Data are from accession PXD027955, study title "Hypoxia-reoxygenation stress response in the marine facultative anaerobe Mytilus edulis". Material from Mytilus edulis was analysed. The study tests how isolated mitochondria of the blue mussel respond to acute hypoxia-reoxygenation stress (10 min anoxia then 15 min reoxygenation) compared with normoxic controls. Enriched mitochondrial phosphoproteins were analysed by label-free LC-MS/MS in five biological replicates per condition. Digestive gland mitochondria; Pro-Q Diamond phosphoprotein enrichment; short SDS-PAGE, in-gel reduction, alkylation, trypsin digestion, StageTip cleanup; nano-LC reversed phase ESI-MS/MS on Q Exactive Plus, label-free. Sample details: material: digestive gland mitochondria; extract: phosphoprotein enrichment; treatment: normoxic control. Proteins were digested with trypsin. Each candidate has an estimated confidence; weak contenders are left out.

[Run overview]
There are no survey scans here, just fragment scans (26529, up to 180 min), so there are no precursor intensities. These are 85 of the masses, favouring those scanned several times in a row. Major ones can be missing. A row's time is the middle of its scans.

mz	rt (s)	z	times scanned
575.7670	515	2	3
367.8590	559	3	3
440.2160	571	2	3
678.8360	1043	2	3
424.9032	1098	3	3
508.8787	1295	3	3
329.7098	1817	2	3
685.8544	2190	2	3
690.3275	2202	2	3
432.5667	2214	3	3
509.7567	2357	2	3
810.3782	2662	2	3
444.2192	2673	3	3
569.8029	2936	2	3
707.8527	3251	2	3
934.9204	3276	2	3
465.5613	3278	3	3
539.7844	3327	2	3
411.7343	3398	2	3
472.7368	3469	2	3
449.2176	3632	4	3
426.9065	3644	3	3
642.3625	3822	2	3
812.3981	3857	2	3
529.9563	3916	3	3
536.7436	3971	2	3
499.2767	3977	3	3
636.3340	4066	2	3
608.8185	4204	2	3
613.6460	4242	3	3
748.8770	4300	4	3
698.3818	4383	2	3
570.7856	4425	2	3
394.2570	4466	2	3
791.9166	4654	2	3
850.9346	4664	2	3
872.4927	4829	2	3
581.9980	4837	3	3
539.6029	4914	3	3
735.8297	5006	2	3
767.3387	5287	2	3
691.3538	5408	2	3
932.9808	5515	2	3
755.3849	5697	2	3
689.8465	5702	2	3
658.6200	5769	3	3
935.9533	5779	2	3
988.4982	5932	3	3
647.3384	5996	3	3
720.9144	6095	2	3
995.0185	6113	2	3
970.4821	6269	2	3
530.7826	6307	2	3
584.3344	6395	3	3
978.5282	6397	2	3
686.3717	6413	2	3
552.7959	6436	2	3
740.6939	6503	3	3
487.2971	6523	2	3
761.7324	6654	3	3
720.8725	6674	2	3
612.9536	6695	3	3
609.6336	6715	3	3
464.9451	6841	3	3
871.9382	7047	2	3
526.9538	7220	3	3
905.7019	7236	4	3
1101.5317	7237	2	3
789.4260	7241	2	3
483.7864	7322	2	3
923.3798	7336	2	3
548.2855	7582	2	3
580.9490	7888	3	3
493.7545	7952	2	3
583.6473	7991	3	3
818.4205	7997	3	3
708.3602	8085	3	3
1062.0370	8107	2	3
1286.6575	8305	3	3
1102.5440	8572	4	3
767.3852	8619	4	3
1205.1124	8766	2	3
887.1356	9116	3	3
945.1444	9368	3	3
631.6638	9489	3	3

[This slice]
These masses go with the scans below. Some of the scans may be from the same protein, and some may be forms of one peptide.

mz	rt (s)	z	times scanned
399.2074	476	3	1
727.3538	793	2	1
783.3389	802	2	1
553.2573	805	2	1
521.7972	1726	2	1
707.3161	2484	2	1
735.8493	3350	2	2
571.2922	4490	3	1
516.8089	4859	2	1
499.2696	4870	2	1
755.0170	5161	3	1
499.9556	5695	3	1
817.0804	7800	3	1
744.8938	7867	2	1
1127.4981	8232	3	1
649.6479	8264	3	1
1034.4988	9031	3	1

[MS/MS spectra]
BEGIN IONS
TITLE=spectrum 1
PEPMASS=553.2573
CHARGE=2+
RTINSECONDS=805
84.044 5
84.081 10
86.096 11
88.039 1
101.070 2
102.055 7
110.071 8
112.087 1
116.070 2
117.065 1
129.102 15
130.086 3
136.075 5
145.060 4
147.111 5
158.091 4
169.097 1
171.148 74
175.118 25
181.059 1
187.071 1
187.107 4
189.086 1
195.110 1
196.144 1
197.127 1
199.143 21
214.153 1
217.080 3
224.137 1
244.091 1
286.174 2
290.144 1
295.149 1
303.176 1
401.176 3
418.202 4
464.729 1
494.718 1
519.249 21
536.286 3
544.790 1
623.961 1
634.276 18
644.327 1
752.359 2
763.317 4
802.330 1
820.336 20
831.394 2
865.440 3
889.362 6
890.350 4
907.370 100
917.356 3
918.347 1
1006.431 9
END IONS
Assignments:
175.118  y1
290.144  y2
418.202  y3
519.249  y4
634.276  y5
763.317  y6
820.336  y7
907.370  y8
1006.431  y9
199.143  b2
286.174  b3
158.091  y1-NH3
401.176  y3-NH3
802.330  y7-H2O
889.362  y8-H2O
890.350  y8-NH3
494.718  y9-H2O++
171.148  a2
117.065  int. SG-CO
145.060  int. SG
169.097  int. VS-H2O
187.071  int. GE
187.107  int. VS
189.086  int. DT-CO
217.080  int. DT
244.091  int. QD
84.044  immonium E-H2O
88.039  immonium D
101.070  immonium Q
102.055  immonium E
112.087  immonium R-NH3
Ranking:
* VVSGEDTQDR [firm, 99%]

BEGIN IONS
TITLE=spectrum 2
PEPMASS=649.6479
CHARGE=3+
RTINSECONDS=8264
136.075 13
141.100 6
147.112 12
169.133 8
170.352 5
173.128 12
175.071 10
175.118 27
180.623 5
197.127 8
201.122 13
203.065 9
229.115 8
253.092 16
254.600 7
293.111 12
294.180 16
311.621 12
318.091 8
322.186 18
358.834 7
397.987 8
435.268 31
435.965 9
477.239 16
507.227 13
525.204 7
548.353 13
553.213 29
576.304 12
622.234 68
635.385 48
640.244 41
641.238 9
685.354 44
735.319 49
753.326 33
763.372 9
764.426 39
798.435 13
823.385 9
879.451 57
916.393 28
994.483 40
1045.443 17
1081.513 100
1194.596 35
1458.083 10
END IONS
Assignments:
175.118  y1
322.186  y2
435.268  y3
548.353  y4
635.385  y5
764.426  y6
879.451  y7
994.483  y8
1081.513  y9
1194.596  y10
253.092  b2
553.213  b4
640.244  b5
753.326  b6
622.234  b5-H2O
311.621  b5-H2O++
735.319  b6-H2O
173.128  int. SL-CO
175.071  int. SD-CO
201.122  int. SL
203.065  int. SD
318.091  int. SDD
Ranking:
* HDWNSLLSDDESLLFR [firm, 99%]

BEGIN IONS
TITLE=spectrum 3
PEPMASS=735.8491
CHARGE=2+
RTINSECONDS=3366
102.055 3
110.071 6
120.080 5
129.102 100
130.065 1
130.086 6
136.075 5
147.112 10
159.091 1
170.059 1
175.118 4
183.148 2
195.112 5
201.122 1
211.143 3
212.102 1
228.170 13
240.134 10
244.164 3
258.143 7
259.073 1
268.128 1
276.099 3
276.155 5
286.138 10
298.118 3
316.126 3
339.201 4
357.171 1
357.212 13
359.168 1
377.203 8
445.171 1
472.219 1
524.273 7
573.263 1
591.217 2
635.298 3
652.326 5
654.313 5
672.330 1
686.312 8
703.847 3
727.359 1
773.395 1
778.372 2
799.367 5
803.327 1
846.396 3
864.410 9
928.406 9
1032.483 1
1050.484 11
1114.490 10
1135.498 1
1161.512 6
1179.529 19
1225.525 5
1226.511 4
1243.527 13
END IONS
Assignments:
147.112  y1
276.155  y2
377.203  y3
524.273  y4
652.326  y5
799.367  y6
928.406  y7
1114.490  y8
1243.527  y9
686.312  y10++
228.170  b2
357.212  b3
672.330  b5
129.102  y1-H2O
130.086  y1-NH3
258.143  y2-H2O
635.298  y5-NH3
864.410  y7-CH4SO
1050.484  y8-CH4SO
1179.529  y9-CH4SO
1225.525  y9-H2O
1226.511  y9-NH3
211.143  b2-NH3
339.201  b3-H2O
654.313  b5-H2O
703.847  precursor-CH4SO++
445.171  int. EWE
573.263  int. KEWE
102.055  immonium E
120.080  immonium F
159.091  immonium W
Ranking:
* VKEWEM[Oxidation]QFTEK [firm, 99%]

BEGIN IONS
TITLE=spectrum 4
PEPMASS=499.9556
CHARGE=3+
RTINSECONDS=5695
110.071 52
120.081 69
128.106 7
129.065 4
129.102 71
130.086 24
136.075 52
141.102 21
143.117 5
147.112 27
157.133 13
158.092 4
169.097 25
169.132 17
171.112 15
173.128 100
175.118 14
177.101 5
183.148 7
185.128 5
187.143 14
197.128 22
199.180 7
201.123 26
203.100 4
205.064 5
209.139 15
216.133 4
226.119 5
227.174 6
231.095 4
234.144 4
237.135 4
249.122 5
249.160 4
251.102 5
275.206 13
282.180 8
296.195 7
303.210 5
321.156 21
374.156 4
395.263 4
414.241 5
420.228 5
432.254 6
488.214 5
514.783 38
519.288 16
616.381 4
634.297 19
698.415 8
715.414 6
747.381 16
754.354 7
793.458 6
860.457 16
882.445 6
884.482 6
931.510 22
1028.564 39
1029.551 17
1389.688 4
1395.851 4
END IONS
Assignments:
147.112  y1
275.206  y2
634.297  y5
747.381  y6
860.457  y7
931.510  y8
1028.564  y9
514.783  y9++
201.123  b2
129.102  y1-H2O
130.086  y1-NH3
296.195  b3-H2O
173.128  a2
282.180  int. PAL
395.263  int. PALL
Ranking:
* SIIGVPALLDEDKK [firm, 99%]

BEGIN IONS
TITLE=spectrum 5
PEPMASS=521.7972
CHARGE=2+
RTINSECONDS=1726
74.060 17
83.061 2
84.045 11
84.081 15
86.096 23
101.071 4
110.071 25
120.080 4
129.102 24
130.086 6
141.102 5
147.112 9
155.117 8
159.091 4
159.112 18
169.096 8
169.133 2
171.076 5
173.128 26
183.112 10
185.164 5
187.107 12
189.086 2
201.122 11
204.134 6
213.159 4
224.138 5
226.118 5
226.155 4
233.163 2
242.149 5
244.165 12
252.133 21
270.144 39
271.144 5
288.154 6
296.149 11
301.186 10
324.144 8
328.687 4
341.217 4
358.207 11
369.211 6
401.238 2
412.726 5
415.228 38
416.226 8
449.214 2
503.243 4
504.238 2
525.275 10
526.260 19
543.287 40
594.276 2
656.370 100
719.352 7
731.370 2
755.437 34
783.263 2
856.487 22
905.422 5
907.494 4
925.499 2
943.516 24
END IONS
Assignments:
147.112  y1
244.165  y2
301.186  y3
358.207  y4
415.228  y5
543.287  y6
656.370  y7
328.687  y7++
755.437  y8
856.487  y9
943.516  y10
187.107  b2
288.154  b3
129.102  y1-H2O
130.086  y1-NH3
226.155  y2-H2O
526.260  y6-NH3
925.499  y10-H2O
169.096  b2-H2O
270.144  b3-H2O
369.211  b4-H2O
159.112  a2
171.076  int. ST-H2O
173.128  int. TV-CO
183.112  int. TV-H2O
185.164  int. VI-CO
189.086  int. ST
201.122  int. TV
213.159  int. VI
242.149  int. IQ
341.217  int. VIQ
401.238  int. STVI
74.060  immonium T
84.045  immonium Q-NH3
84.081  immonium K-NH3
86.096  immonium L/I
101.071  immonium Q
Ranking:
* VSTVIQGGGPK [firm, 99%]
Likely co-fragmented peptide: HWGGGVMGNK, charge 2, m/z 521.75; its peaks: b2 324.144, y4 449.214, b6 594.276, y8 719.352, y9 905.422

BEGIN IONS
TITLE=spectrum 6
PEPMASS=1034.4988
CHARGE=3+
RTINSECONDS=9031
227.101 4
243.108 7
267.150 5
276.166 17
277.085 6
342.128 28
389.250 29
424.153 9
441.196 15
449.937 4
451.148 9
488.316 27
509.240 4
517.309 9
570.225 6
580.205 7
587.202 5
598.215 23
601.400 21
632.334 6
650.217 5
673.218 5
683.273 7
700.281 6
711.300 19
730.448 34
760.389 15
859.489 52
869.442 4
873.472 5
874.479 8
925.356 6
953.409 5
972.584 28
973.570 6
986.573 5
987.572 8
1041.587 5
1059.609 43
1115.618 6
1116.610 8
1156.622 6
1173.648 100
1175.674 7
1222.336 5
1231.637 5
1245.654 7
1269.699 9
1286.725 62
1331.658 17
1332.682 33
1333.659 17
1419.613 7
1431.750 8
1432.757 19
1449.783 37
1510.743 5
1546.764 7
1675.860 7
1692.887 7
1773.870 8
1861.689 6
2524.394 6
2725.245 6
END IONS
Assignments:
276.166  y2
389.250  y3
488.316  y4
601.400  y5
730.448  y6
859.489  y7
972.584  y8
1059.609  y9
1173.648  y10
1286.725  y11
1449.783  y12
451.148  b4
598.215  b5
711.300  b6
953.409  b8
1041.587  y9-H2O
1156.622  y10-NH3
1269.699  y11-NH3
1432.757  y12-NH3
580.205  b5-H2O
570.225  a5
243.108  int. NQ
277.085  int. M[Oxidation]E
424.153  int. M[Oxidation]EF
Ranking:
* SSM[Oxidation]EFINQNDDLNQYLNSLEEIVITR [firm, 99%]

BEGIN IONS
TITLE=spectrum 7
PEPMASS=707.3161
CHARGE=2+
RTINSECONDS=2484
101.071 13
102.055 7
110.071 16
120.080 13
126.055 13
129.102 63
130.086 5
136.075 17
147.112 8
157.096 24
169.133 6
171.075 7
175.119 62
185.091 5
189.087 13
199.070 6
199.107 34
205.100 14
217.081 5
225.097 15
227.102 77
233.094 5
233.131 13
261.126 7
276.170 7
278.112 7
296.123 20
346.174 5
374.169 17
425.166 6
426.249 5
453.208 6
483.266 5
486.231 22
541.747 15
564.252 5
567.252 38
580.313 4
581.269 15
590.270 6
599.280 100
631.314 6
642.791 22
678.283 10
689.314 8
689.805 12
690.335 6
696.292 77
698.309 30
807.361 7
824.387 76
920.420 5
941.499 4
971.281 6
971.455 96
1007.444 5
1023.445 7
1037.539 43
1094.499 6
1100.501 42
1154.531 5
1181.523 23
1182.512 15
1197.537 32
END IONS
Assignments:
175.119  y1
453.208  y3
567.252  y4
696.292  y5
824.387  y6
971.455  y7
486.231  y7++
1100.501  y8
599.280  y9++
642.791  y10++
217.081  b2
678.283  y5-H2O
807.361  y6-NH3
541.747  y8-H2O++
590.270  y9-H2O++
199.070  b2-H2O
296.123  b3-H2O
425.166  b4-H2O
102.055  a1
189.087  a2
698.309  precursor-H2O++
157.096  int. SP-CO
185.091  int. SP
199.107  int. PE-CO
227.102  int. PE
276.170  int. FK
278.112  int. NY
374.169  int. PEF
120.080  immonium F
136.075  immonium Y
Ranking:
* ESPEFKENYDR [firm, 99%]

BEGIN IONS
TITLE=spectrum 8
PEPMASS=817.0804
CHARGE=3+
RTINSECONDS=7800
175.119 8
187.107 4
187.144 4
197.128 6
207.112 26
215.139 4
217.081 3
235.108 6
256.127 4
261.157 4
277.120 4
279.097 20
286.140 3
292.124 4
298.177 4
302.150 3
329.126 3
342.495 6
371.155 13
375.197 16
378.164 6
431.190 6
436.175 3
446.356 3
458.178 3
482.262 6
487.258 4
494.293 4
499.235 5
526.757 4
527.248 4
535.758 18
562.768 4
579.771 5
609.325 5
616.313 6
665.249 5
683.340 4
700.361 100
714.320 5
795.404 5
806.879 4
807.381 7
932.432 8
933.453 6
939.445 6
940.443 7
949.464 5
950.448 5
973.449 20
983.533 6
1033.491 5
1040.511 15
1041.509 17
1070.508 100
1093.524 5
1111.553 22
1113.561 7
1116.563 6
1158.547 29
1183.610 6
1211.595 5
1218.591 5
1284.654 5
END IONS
Assignments:
175.119  y1
375.197  y3
700.361  y6
973.449  y9
1070.508  y10
535.758  y10++
279.097  b2
378.164  b3
950.448  b9
683.340  y6-NH3
526.757  y10-H2O++
527.248  y10-NH3++
932.432  b9-H2O
1033.491  b10-H2O
187.107  int. VS
187.144  int. TI-CO
197.128  int. TI-H2O
215.139  int. TI
217.081  int. TD
256.127  int. PGT
286.140  int. PST
371.155  int. PGTD
Ranking:
* YDVSSPSTITITLPGTDPLDAER isolated at M+1 [good, 90%]

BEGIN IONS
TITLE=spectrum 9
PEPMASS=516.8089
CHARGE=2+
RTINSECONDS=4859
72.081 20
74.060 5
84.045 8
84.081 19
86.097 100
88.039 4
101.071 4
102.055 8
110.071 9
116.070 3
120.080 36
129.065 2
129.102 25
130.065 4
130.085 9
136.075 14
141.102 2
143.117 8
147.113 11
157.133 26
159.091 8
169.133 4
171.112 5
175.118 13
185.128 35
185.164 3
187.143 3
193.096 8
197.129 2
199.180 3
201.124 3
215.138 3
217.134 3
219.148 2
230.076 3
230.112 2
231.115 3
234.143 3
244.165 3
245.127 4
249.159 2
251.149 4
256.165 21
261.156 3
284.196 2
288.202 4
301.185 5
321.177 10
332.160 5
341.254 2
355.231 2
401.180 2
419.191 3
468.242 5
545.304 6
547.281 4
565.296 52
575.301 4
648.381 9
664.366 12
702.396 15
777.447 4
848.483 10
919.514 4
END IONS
Assignments:
147.113  y1
234.143  y2
321.177  y3
468.242  y4
565.296  y5
664.366  y6
777.447  y7
848.483  y8
919.514  y9
185.128  b2
256.165  b3
129.102  y1-H2O
130.085  y1-NH3
547.281  y5-H2O
157.133  a2
169.133  int. VP-CO
197.129  int. VP
217.134  int. PF-CO
245.127  int. PF
284.196  int. ALV
332.160  int. PFS
355.231  int. AALV
419.191  int. PFSS
72.081  immonium V
84.081  immonium K-NH3
86.097  immonium L/I
120.080  immonium F
Ranking:
* LAALVPFSSK [firm, 99%]

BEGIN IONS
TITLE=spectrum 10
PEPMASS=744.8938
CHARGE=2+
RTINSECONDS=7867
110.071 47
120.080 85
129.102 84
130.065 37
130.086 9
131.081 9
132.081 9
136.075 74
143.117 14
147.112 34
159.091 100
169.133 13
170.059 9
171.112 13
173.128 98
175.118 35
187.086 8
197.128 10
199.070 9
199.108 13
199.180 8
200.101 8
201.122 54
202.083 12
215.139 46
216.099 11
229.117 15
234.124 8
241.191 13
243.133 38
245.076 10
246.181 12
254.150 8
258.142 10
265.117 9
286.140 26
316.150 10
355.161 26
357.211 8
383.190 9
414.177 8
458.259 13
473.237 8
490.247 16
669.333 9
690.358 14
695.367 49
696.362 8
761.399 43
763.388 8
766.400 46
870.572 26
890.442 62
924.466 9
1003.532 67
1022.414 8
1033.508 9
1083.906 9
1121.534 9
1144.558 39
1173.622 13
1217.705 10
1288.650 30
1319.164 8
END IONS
Assignments:
147.112  y1
246.181  y2
490.247  y4
690.358  y6
761.399  y7
890.442  y8
1003.532  y9
1173.622  y11
1288.650  y12
201.122  b2
316.150  b3
129.102  y1-H2O
130.086  y1-NH3
357.211  y3-H2O
355.161  b4-H2O
173.128  a2
286.140  int. LDG
Ranking:
* SLDGLLEASIDEVK [firm, 99%]

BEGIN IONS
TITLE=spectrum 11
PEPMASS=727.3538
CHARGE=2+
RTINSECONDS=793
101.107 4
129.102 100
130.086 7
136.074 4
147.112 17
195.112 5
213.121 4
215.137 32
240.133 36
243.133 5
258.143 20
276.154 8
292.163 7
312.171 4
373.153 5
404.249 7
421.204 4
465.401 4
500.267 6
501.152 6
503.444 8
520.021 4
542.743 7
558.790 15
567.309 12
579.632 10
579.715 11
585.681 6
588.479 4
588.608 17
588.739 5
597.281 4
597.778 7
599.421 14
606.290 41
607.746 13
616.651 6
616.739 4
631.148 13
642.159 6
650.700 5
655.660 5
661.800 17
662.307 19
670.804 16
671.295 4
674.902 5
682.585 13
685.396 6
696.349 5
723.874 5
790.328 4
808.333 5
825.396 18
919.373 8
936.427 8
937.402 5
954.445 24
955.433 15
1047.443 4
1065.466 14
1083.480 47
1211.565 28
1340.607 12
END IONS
Assignments:
147.112  y1
276.154  y2
404.249  y3
567.309  y4
696.349  y5
825.396  y6
954.445  y7
1083.480  y8
1211.565  y9
606.290  y9++
1340.607  y10
670.804  y10++
243.133  b2
500.267  b4
129.102  y1-H2O
130.086  y1-NH3
258.143  y2-H2O
936.427  y7-H2O
937.402  y7-NH3
1065.466  y8-H2O
597.281  y9-H2O++
597.778  y9-NH3++
661.800  y10-H2O++
662.307  y10-NH3++
215.137  a2
292.163  int. YK
421.204  int. EYK
101.107  immonium K
136.074  immonium Y
Ranking:
* IEKEEEEYKEK [firm, 99%]

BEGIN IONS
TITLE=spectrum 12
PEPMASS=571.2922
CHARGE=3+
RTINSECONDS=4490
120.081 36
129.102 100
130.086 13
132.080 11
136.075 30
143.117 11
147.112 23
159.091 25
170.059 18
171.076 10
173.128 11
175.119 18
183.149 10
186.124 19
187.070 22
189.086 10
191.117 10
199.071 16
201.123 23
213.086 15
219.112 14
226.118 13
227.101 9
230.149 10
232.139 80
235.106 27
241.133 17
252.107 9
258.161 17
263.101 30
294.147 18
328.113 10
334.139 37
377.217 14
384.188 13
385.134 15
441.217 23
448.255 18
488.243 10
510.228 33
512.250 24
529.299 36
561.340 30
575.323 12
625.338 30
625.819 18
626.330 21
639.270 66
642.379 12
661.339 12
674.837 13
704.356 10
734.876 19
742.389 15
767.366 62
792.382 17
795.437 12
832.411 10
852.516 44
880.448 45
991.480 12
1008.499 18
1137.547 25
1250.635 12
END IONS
Assignments:
175.119  y1
232.139  y2
510.228  y4
639.270  y5
767.366  y6
384.188  y6++
880.448  y7
1008.499  y8
1137.547  y9
1250.635  y10
625.819  y10++
661.339  y11++
734.876  y12++
792.382  y13++
575.323  b5
704.356  b6
832.411  b7
991.480  y8-NH3
226.118  b2-H2O
227.101  b2-NH3
674.837  b11-NH3++
191.117  int. FA-CO
219.112  int. FA
235.106  int. DF-CO
263.101  int. DF
334.139  int. DFA
120.081  immonium F
136.075  immonium Y
Ranking:
* KDFALEQLKEYDGR [firm, 99%]
Likely co-fragmented peptide: ESEGIIAFM[Oxidation]K, charge 2, m/z 570.79; its peaks: y1 147.112, y2 294.147, y3 441.217, y4 512.250, y5 625.338, y7 795.437

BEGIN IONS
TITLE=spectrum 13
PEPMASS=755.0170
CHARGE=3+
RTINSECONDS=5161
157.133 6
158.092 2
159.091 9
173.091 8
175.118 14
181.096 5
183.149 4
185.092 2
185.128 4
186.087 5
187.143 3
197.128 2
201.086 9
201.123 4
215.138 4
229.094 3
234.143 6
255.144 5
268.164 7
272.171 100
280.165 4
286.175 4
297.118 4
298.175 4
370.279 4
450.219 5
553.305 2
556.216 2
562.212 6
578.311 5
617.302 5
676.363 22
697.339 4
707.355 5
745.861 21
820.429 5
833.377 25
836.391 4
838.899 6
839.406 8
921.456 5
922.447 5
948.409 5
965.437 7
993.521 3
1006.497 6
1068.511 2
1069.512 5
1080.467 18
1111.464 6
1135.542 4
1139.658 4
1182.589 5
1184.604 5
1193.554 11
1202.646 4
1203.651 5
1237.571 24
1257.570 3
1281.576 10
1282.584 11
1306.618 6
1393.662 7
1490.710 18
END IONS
Assignments:
234.143  y2
450.219  y4
578.311  y5
707.355  y6
836.391  y7
965.437  y8
1080.467  y9
1193.554  y10
1306.618  y11
1393.662  y12
697.339  y12++
1490.710  y13
745.861  y13++
838.899  y14++
201.086  b2
948.409  y8-NH3
1281.576  b12-NH3
173.091  a2
280.165  int. PSL-H2O
298.175  int. PSL
159.091  immonium W
839.406  y14++ iso1
1282.584  b12-NH3 iso1
Ranking:
* AEGQSNWPSLIDEEEKSESK [firm, 99%]

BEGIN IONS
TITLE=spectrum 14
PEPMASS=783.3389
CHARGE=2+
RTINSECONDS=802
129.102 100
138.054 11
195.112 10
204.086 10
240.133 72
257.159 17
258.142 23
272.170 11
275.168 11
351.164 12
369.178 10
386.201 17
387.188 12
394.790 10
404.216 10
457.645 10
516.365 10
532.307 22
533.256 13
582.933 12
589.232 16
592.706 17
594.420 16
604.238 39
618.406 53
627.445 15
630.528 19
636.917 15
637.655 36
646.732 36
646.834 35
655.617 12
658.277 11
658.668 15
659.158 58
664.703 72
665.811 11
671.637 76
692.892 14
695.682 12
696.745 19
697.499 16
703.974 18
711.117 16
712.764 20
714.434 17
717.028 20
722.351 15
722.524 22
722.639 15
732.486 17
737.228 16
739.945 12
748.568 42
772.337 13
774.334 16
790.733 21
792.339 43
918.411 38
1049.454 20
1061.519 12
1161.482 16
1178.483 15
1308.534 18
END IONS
Assignments:
275.168  y2
404.216  y3
533.256  y4
918.411  y7
1049.454  y8
1178.483  y9
258.142  b2
387.188  b3
1161.482  b9
129.102  y1-H2O
257.159  y2-H2O
386.201  y3-H2O
772.337  y6-NH3
240.133  b2-H2O
369.178  b3-H2O
774.334  precursor-NH3++
Ranking:
* EKEEMEQQEEQK isolated at M+1 [good, 90%]

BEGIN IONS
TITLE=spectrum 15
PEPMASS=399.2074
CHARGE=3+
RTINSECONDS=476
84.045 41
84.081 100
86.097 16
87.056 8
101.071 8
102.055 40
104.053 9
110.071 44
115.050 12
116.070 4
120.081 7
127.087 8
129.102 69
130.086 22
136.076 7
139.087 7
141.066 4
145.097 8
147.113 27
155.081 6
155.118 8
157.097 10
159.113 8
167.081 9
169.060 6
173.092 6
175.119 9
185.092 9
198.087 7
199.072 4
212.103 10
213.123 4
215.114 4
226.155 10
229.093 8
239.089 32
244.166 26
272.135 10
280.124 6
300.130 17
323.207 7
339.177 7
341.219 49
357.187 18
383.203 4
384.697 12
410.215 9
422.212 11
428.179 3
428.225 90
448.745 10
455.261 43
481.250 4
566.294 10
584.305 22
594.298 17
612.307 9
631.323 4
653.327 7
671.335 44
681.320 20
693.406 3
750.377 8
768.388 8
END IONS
Assignments:
147.113  y1
244.166  y2
341.219  y3
455.261  y5
584.305  y6
671.335  y7
768.388  y8
384.697  y8++
357.187  b5
428.225  b6
612.307  b8
129.102  y1-H2O
130.086  y1-NH3
226.155  y2-H2O
323.207  y3-H2O
566.294  y6-H2O
653.327  y7-H2O
750.377  y8-H2O
339.177  b5-H2O
410.215  b6-H2O
594.298  b8-H2O
87.056  int. GG-CO
115.050  int. GG
127.087  int. GP-CO
155.081  int. GP
157.097  int. PS-CO
167.081  int. PS-H2O
185.092  int. PS
212.103  int. GGP
229.093  int. GGGG
428.179  int. PSEGG
84.045  immonium E-H2O
84.081  immonium K-NH3
102.055  immonium E
Ranking:
* KGGGGAPSEGGPPK [firm, 99%]

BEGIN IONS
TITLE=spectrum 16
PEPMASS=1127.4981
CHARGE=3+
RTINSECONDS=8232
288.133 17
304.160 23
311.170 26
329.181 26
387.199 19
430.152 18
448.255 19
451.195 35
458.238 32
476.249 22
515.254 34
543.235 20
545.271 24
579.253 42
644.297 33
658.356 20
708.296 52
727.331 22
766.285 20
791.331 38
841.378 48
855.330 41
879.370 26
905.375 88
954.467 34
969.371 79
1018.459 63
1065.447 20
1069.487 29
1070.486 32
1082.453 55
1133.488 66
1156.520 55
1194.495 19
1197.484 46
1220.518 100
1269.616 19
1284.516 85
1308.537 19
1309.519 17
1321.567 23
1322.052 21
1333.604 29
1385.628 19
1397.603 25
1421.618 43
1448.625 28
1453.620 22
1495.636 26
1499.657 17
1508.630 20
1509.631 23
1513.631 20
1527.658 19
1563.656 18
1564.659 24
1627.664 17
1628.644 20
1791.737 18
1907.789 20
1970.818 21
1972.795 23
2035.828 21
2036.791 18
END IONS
Assignments:
304.160  y2
451.195  y3
579.253  y4
708.296  y5
855.330  y6
969.371  y7
1082.453  y8
1197.484  y9
1284.516  y10
1397.603  y11
1627.664  y13
329.181  b4
476.249  b5
387.199  y3-CH4SO
515.254  y4-CH4SO
644.297  y5-CH4SO
791.331  y6-CH4SO
905.375  y7-CH4SO
1018.459  y8-CH4SO
1133.488  y9-CH4SO
1220.518  y10-CH4SO
1333.604  y11-CH4SO
1448.625  y12-CH4SO
1563.656  y13-CH4SO
311.170  b4-H2O
458.238  b5-H2O
545.271  b6-H2O
658.356  b7-H2O
448.255  a5
430.152  int. NEDA
1564.659  y13-CH4SO iso1
Ranking:
* GLGTFSLNEDALKDEYDDLSDLNM[Oxidation]EQM[Oxidation]ER [good, 90%]

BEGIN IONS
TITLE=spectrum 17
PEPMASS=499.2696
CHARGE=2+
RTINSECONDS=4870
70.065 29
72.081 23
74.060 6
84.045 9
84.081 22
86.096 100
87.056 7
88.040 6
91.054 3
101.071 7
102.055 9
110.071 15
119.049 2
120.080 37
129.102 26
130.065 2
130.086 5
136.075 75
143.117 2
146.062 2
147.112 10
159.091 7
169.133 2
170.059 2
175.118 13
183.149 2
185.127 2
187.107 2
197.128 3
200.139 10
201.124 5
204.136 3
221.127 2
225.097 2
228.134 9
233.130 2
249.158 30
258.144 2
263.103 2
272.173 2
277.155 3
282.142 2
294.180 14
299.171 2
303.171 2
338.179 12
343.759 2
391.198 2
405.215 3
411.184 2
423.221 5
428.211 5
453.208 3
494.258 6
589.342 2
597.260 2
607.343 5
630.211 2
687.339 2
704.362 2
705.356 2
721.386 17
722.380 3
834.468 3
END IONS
Assignments:
147.112  y1
294.180  y2
423.221  y3
494.258  y4
607.343  y5
721.386  y6
834.468  y7
277.155  b2
391.198  b3
704.362  b6
129.102  y1-H2O
130.086  y1-NH3
405.215  y3-H2O
687.339  b6-NH3
249.158  a2
185.127  int. LA
200.139  int. IN-CO
228.134  int. IN
299.171  int. NLA
428.211  int. NLAE
84.045  immonium E-H2O
84.081  immonium K-NH3
86.096  immonium L/I
87.056  immonium N
102.055  immonium E
120.080  immonium F
136.075  immonium Y
Ranking:
* YINLAEFK [firm, 99%]

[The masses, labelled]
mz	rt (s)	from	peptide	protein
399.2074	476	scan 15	KGGGGAPSEGGPPK	Eukaryotic translation initiation factor 3 subunit A (A0A8S3QB53)
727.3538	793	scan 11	IEKEEEEYKEK	Eukaryotic translation initiation factor 3 subunit A (A0A8S3QB53)
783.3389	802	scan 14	EKEEMEQQEEQK isolated at M+1	Eukaryotic translation initiation factor 3 subunit A (A0A8S3QB53)
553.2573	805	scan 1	VVSGEDTQDR	Eukaryotic translation initiation factor 3 subunit A (A0A8S3QB53)
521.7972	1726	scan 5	VSTVIQGGGPK	methylcrotonoyl-CoA carboxylase (A0A8S3RI43)
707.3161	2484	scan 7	ESPEFKENYDR	methylcrotonoyl-CoA carboxylase (A0A8S3RI43)
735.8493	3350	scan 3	VKEWEM[Oxidation]QFTEK	PGRMC1_2 (A0A8S3QME0)
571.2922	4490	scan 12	KDFALEQLKEYDGR	PGRMC1_2 (A0A8S3QME0)
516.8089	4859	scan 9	LAALVPFSSK	Eukaryotic translation initiation factor 3 subunit A (A0A8S3QB53)
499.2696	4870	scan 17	YINLAEFK	Eukaryotic translation initiation factor 3 subunit A (A0A8S3QB53)
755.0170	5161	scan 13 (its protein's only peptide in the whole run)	AEGQSNWPSLIDEEEKSESK	Transmembrane protein 115 (A0A8S3QI62) (rests on one peptide)
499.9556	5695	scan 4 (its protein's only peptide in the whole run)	SIIGVPALLDEDKK	VPS13A_C (A0A8S3S0G9) (rests on one peptide)
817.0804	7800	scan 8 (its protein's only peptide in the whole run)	YDVSSPSTITITLPGTDPLDAER isolated at M+1	Transmembrane protein 115 (A0A8S3QI62) (rests on one peptide)
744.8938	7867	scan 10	SLDGLLEASIDEVK	FAD-dependent oxidoreductase domain-containing protein 2 (A0A8S3TC85)
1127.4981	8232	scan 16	GLGTFSLNEDALKDEYDDLSDLNM[Oxidation]EQM[Oxidation]ER	PGRMC1_2 (A0A8S3QME0)
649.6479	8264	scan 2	HDWNSLLSDDESLLFR	FAD-dependent oxidoreductase domain-containing protein 2 (A0A8S3TC85)
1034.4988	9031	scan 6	SSM[Oxidation]EFINQNDDLNQYLNSLEEIVITR	Eukaryotic translation initiation factor 3 subunit A (A0A8S3QB53)

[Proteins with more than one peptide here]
- Scans 1, 6, 9, 11, 14, 15 and 17: 7 peptides of Eukaryotic translation initiation factor 3 subunit A (MEDL_7714, A0A8S3QB53). These scans cover residues 93-100, 131-140, 409-434, 451-460, 586-597, 833-843 and 1187-1200 of its 1227 residues.
- Scans 2 and 10: 2 peptides of FAD-dependent oxidoreductase domain-containing protein 2 (MEDL_43861, A0A8S3TC85). These scans cover residues 96-111 and 275-288 of its 626 residues.
- Scans 3, 12 and 16: 3 peptides of PGRMC1_2 (MEDL_12809, A0A8S3QME0). These scans cover residues 64-77 and 118-157 of its 193 residues.
- Scans 5 and 7: 2 peptides of methylcrotonoyl-CoA carboxylase (MEDL_20769, A0A8S3RI43). These scans cover residues 40-50 and 62-72 of its 295 residues.
- Scans 8 and 13: 2 peptides of Transmembrane protein 115 (MEDL_11349, A0A8S3QI62). These scans cover residues 268-290 and 306-325 of its 349 residues.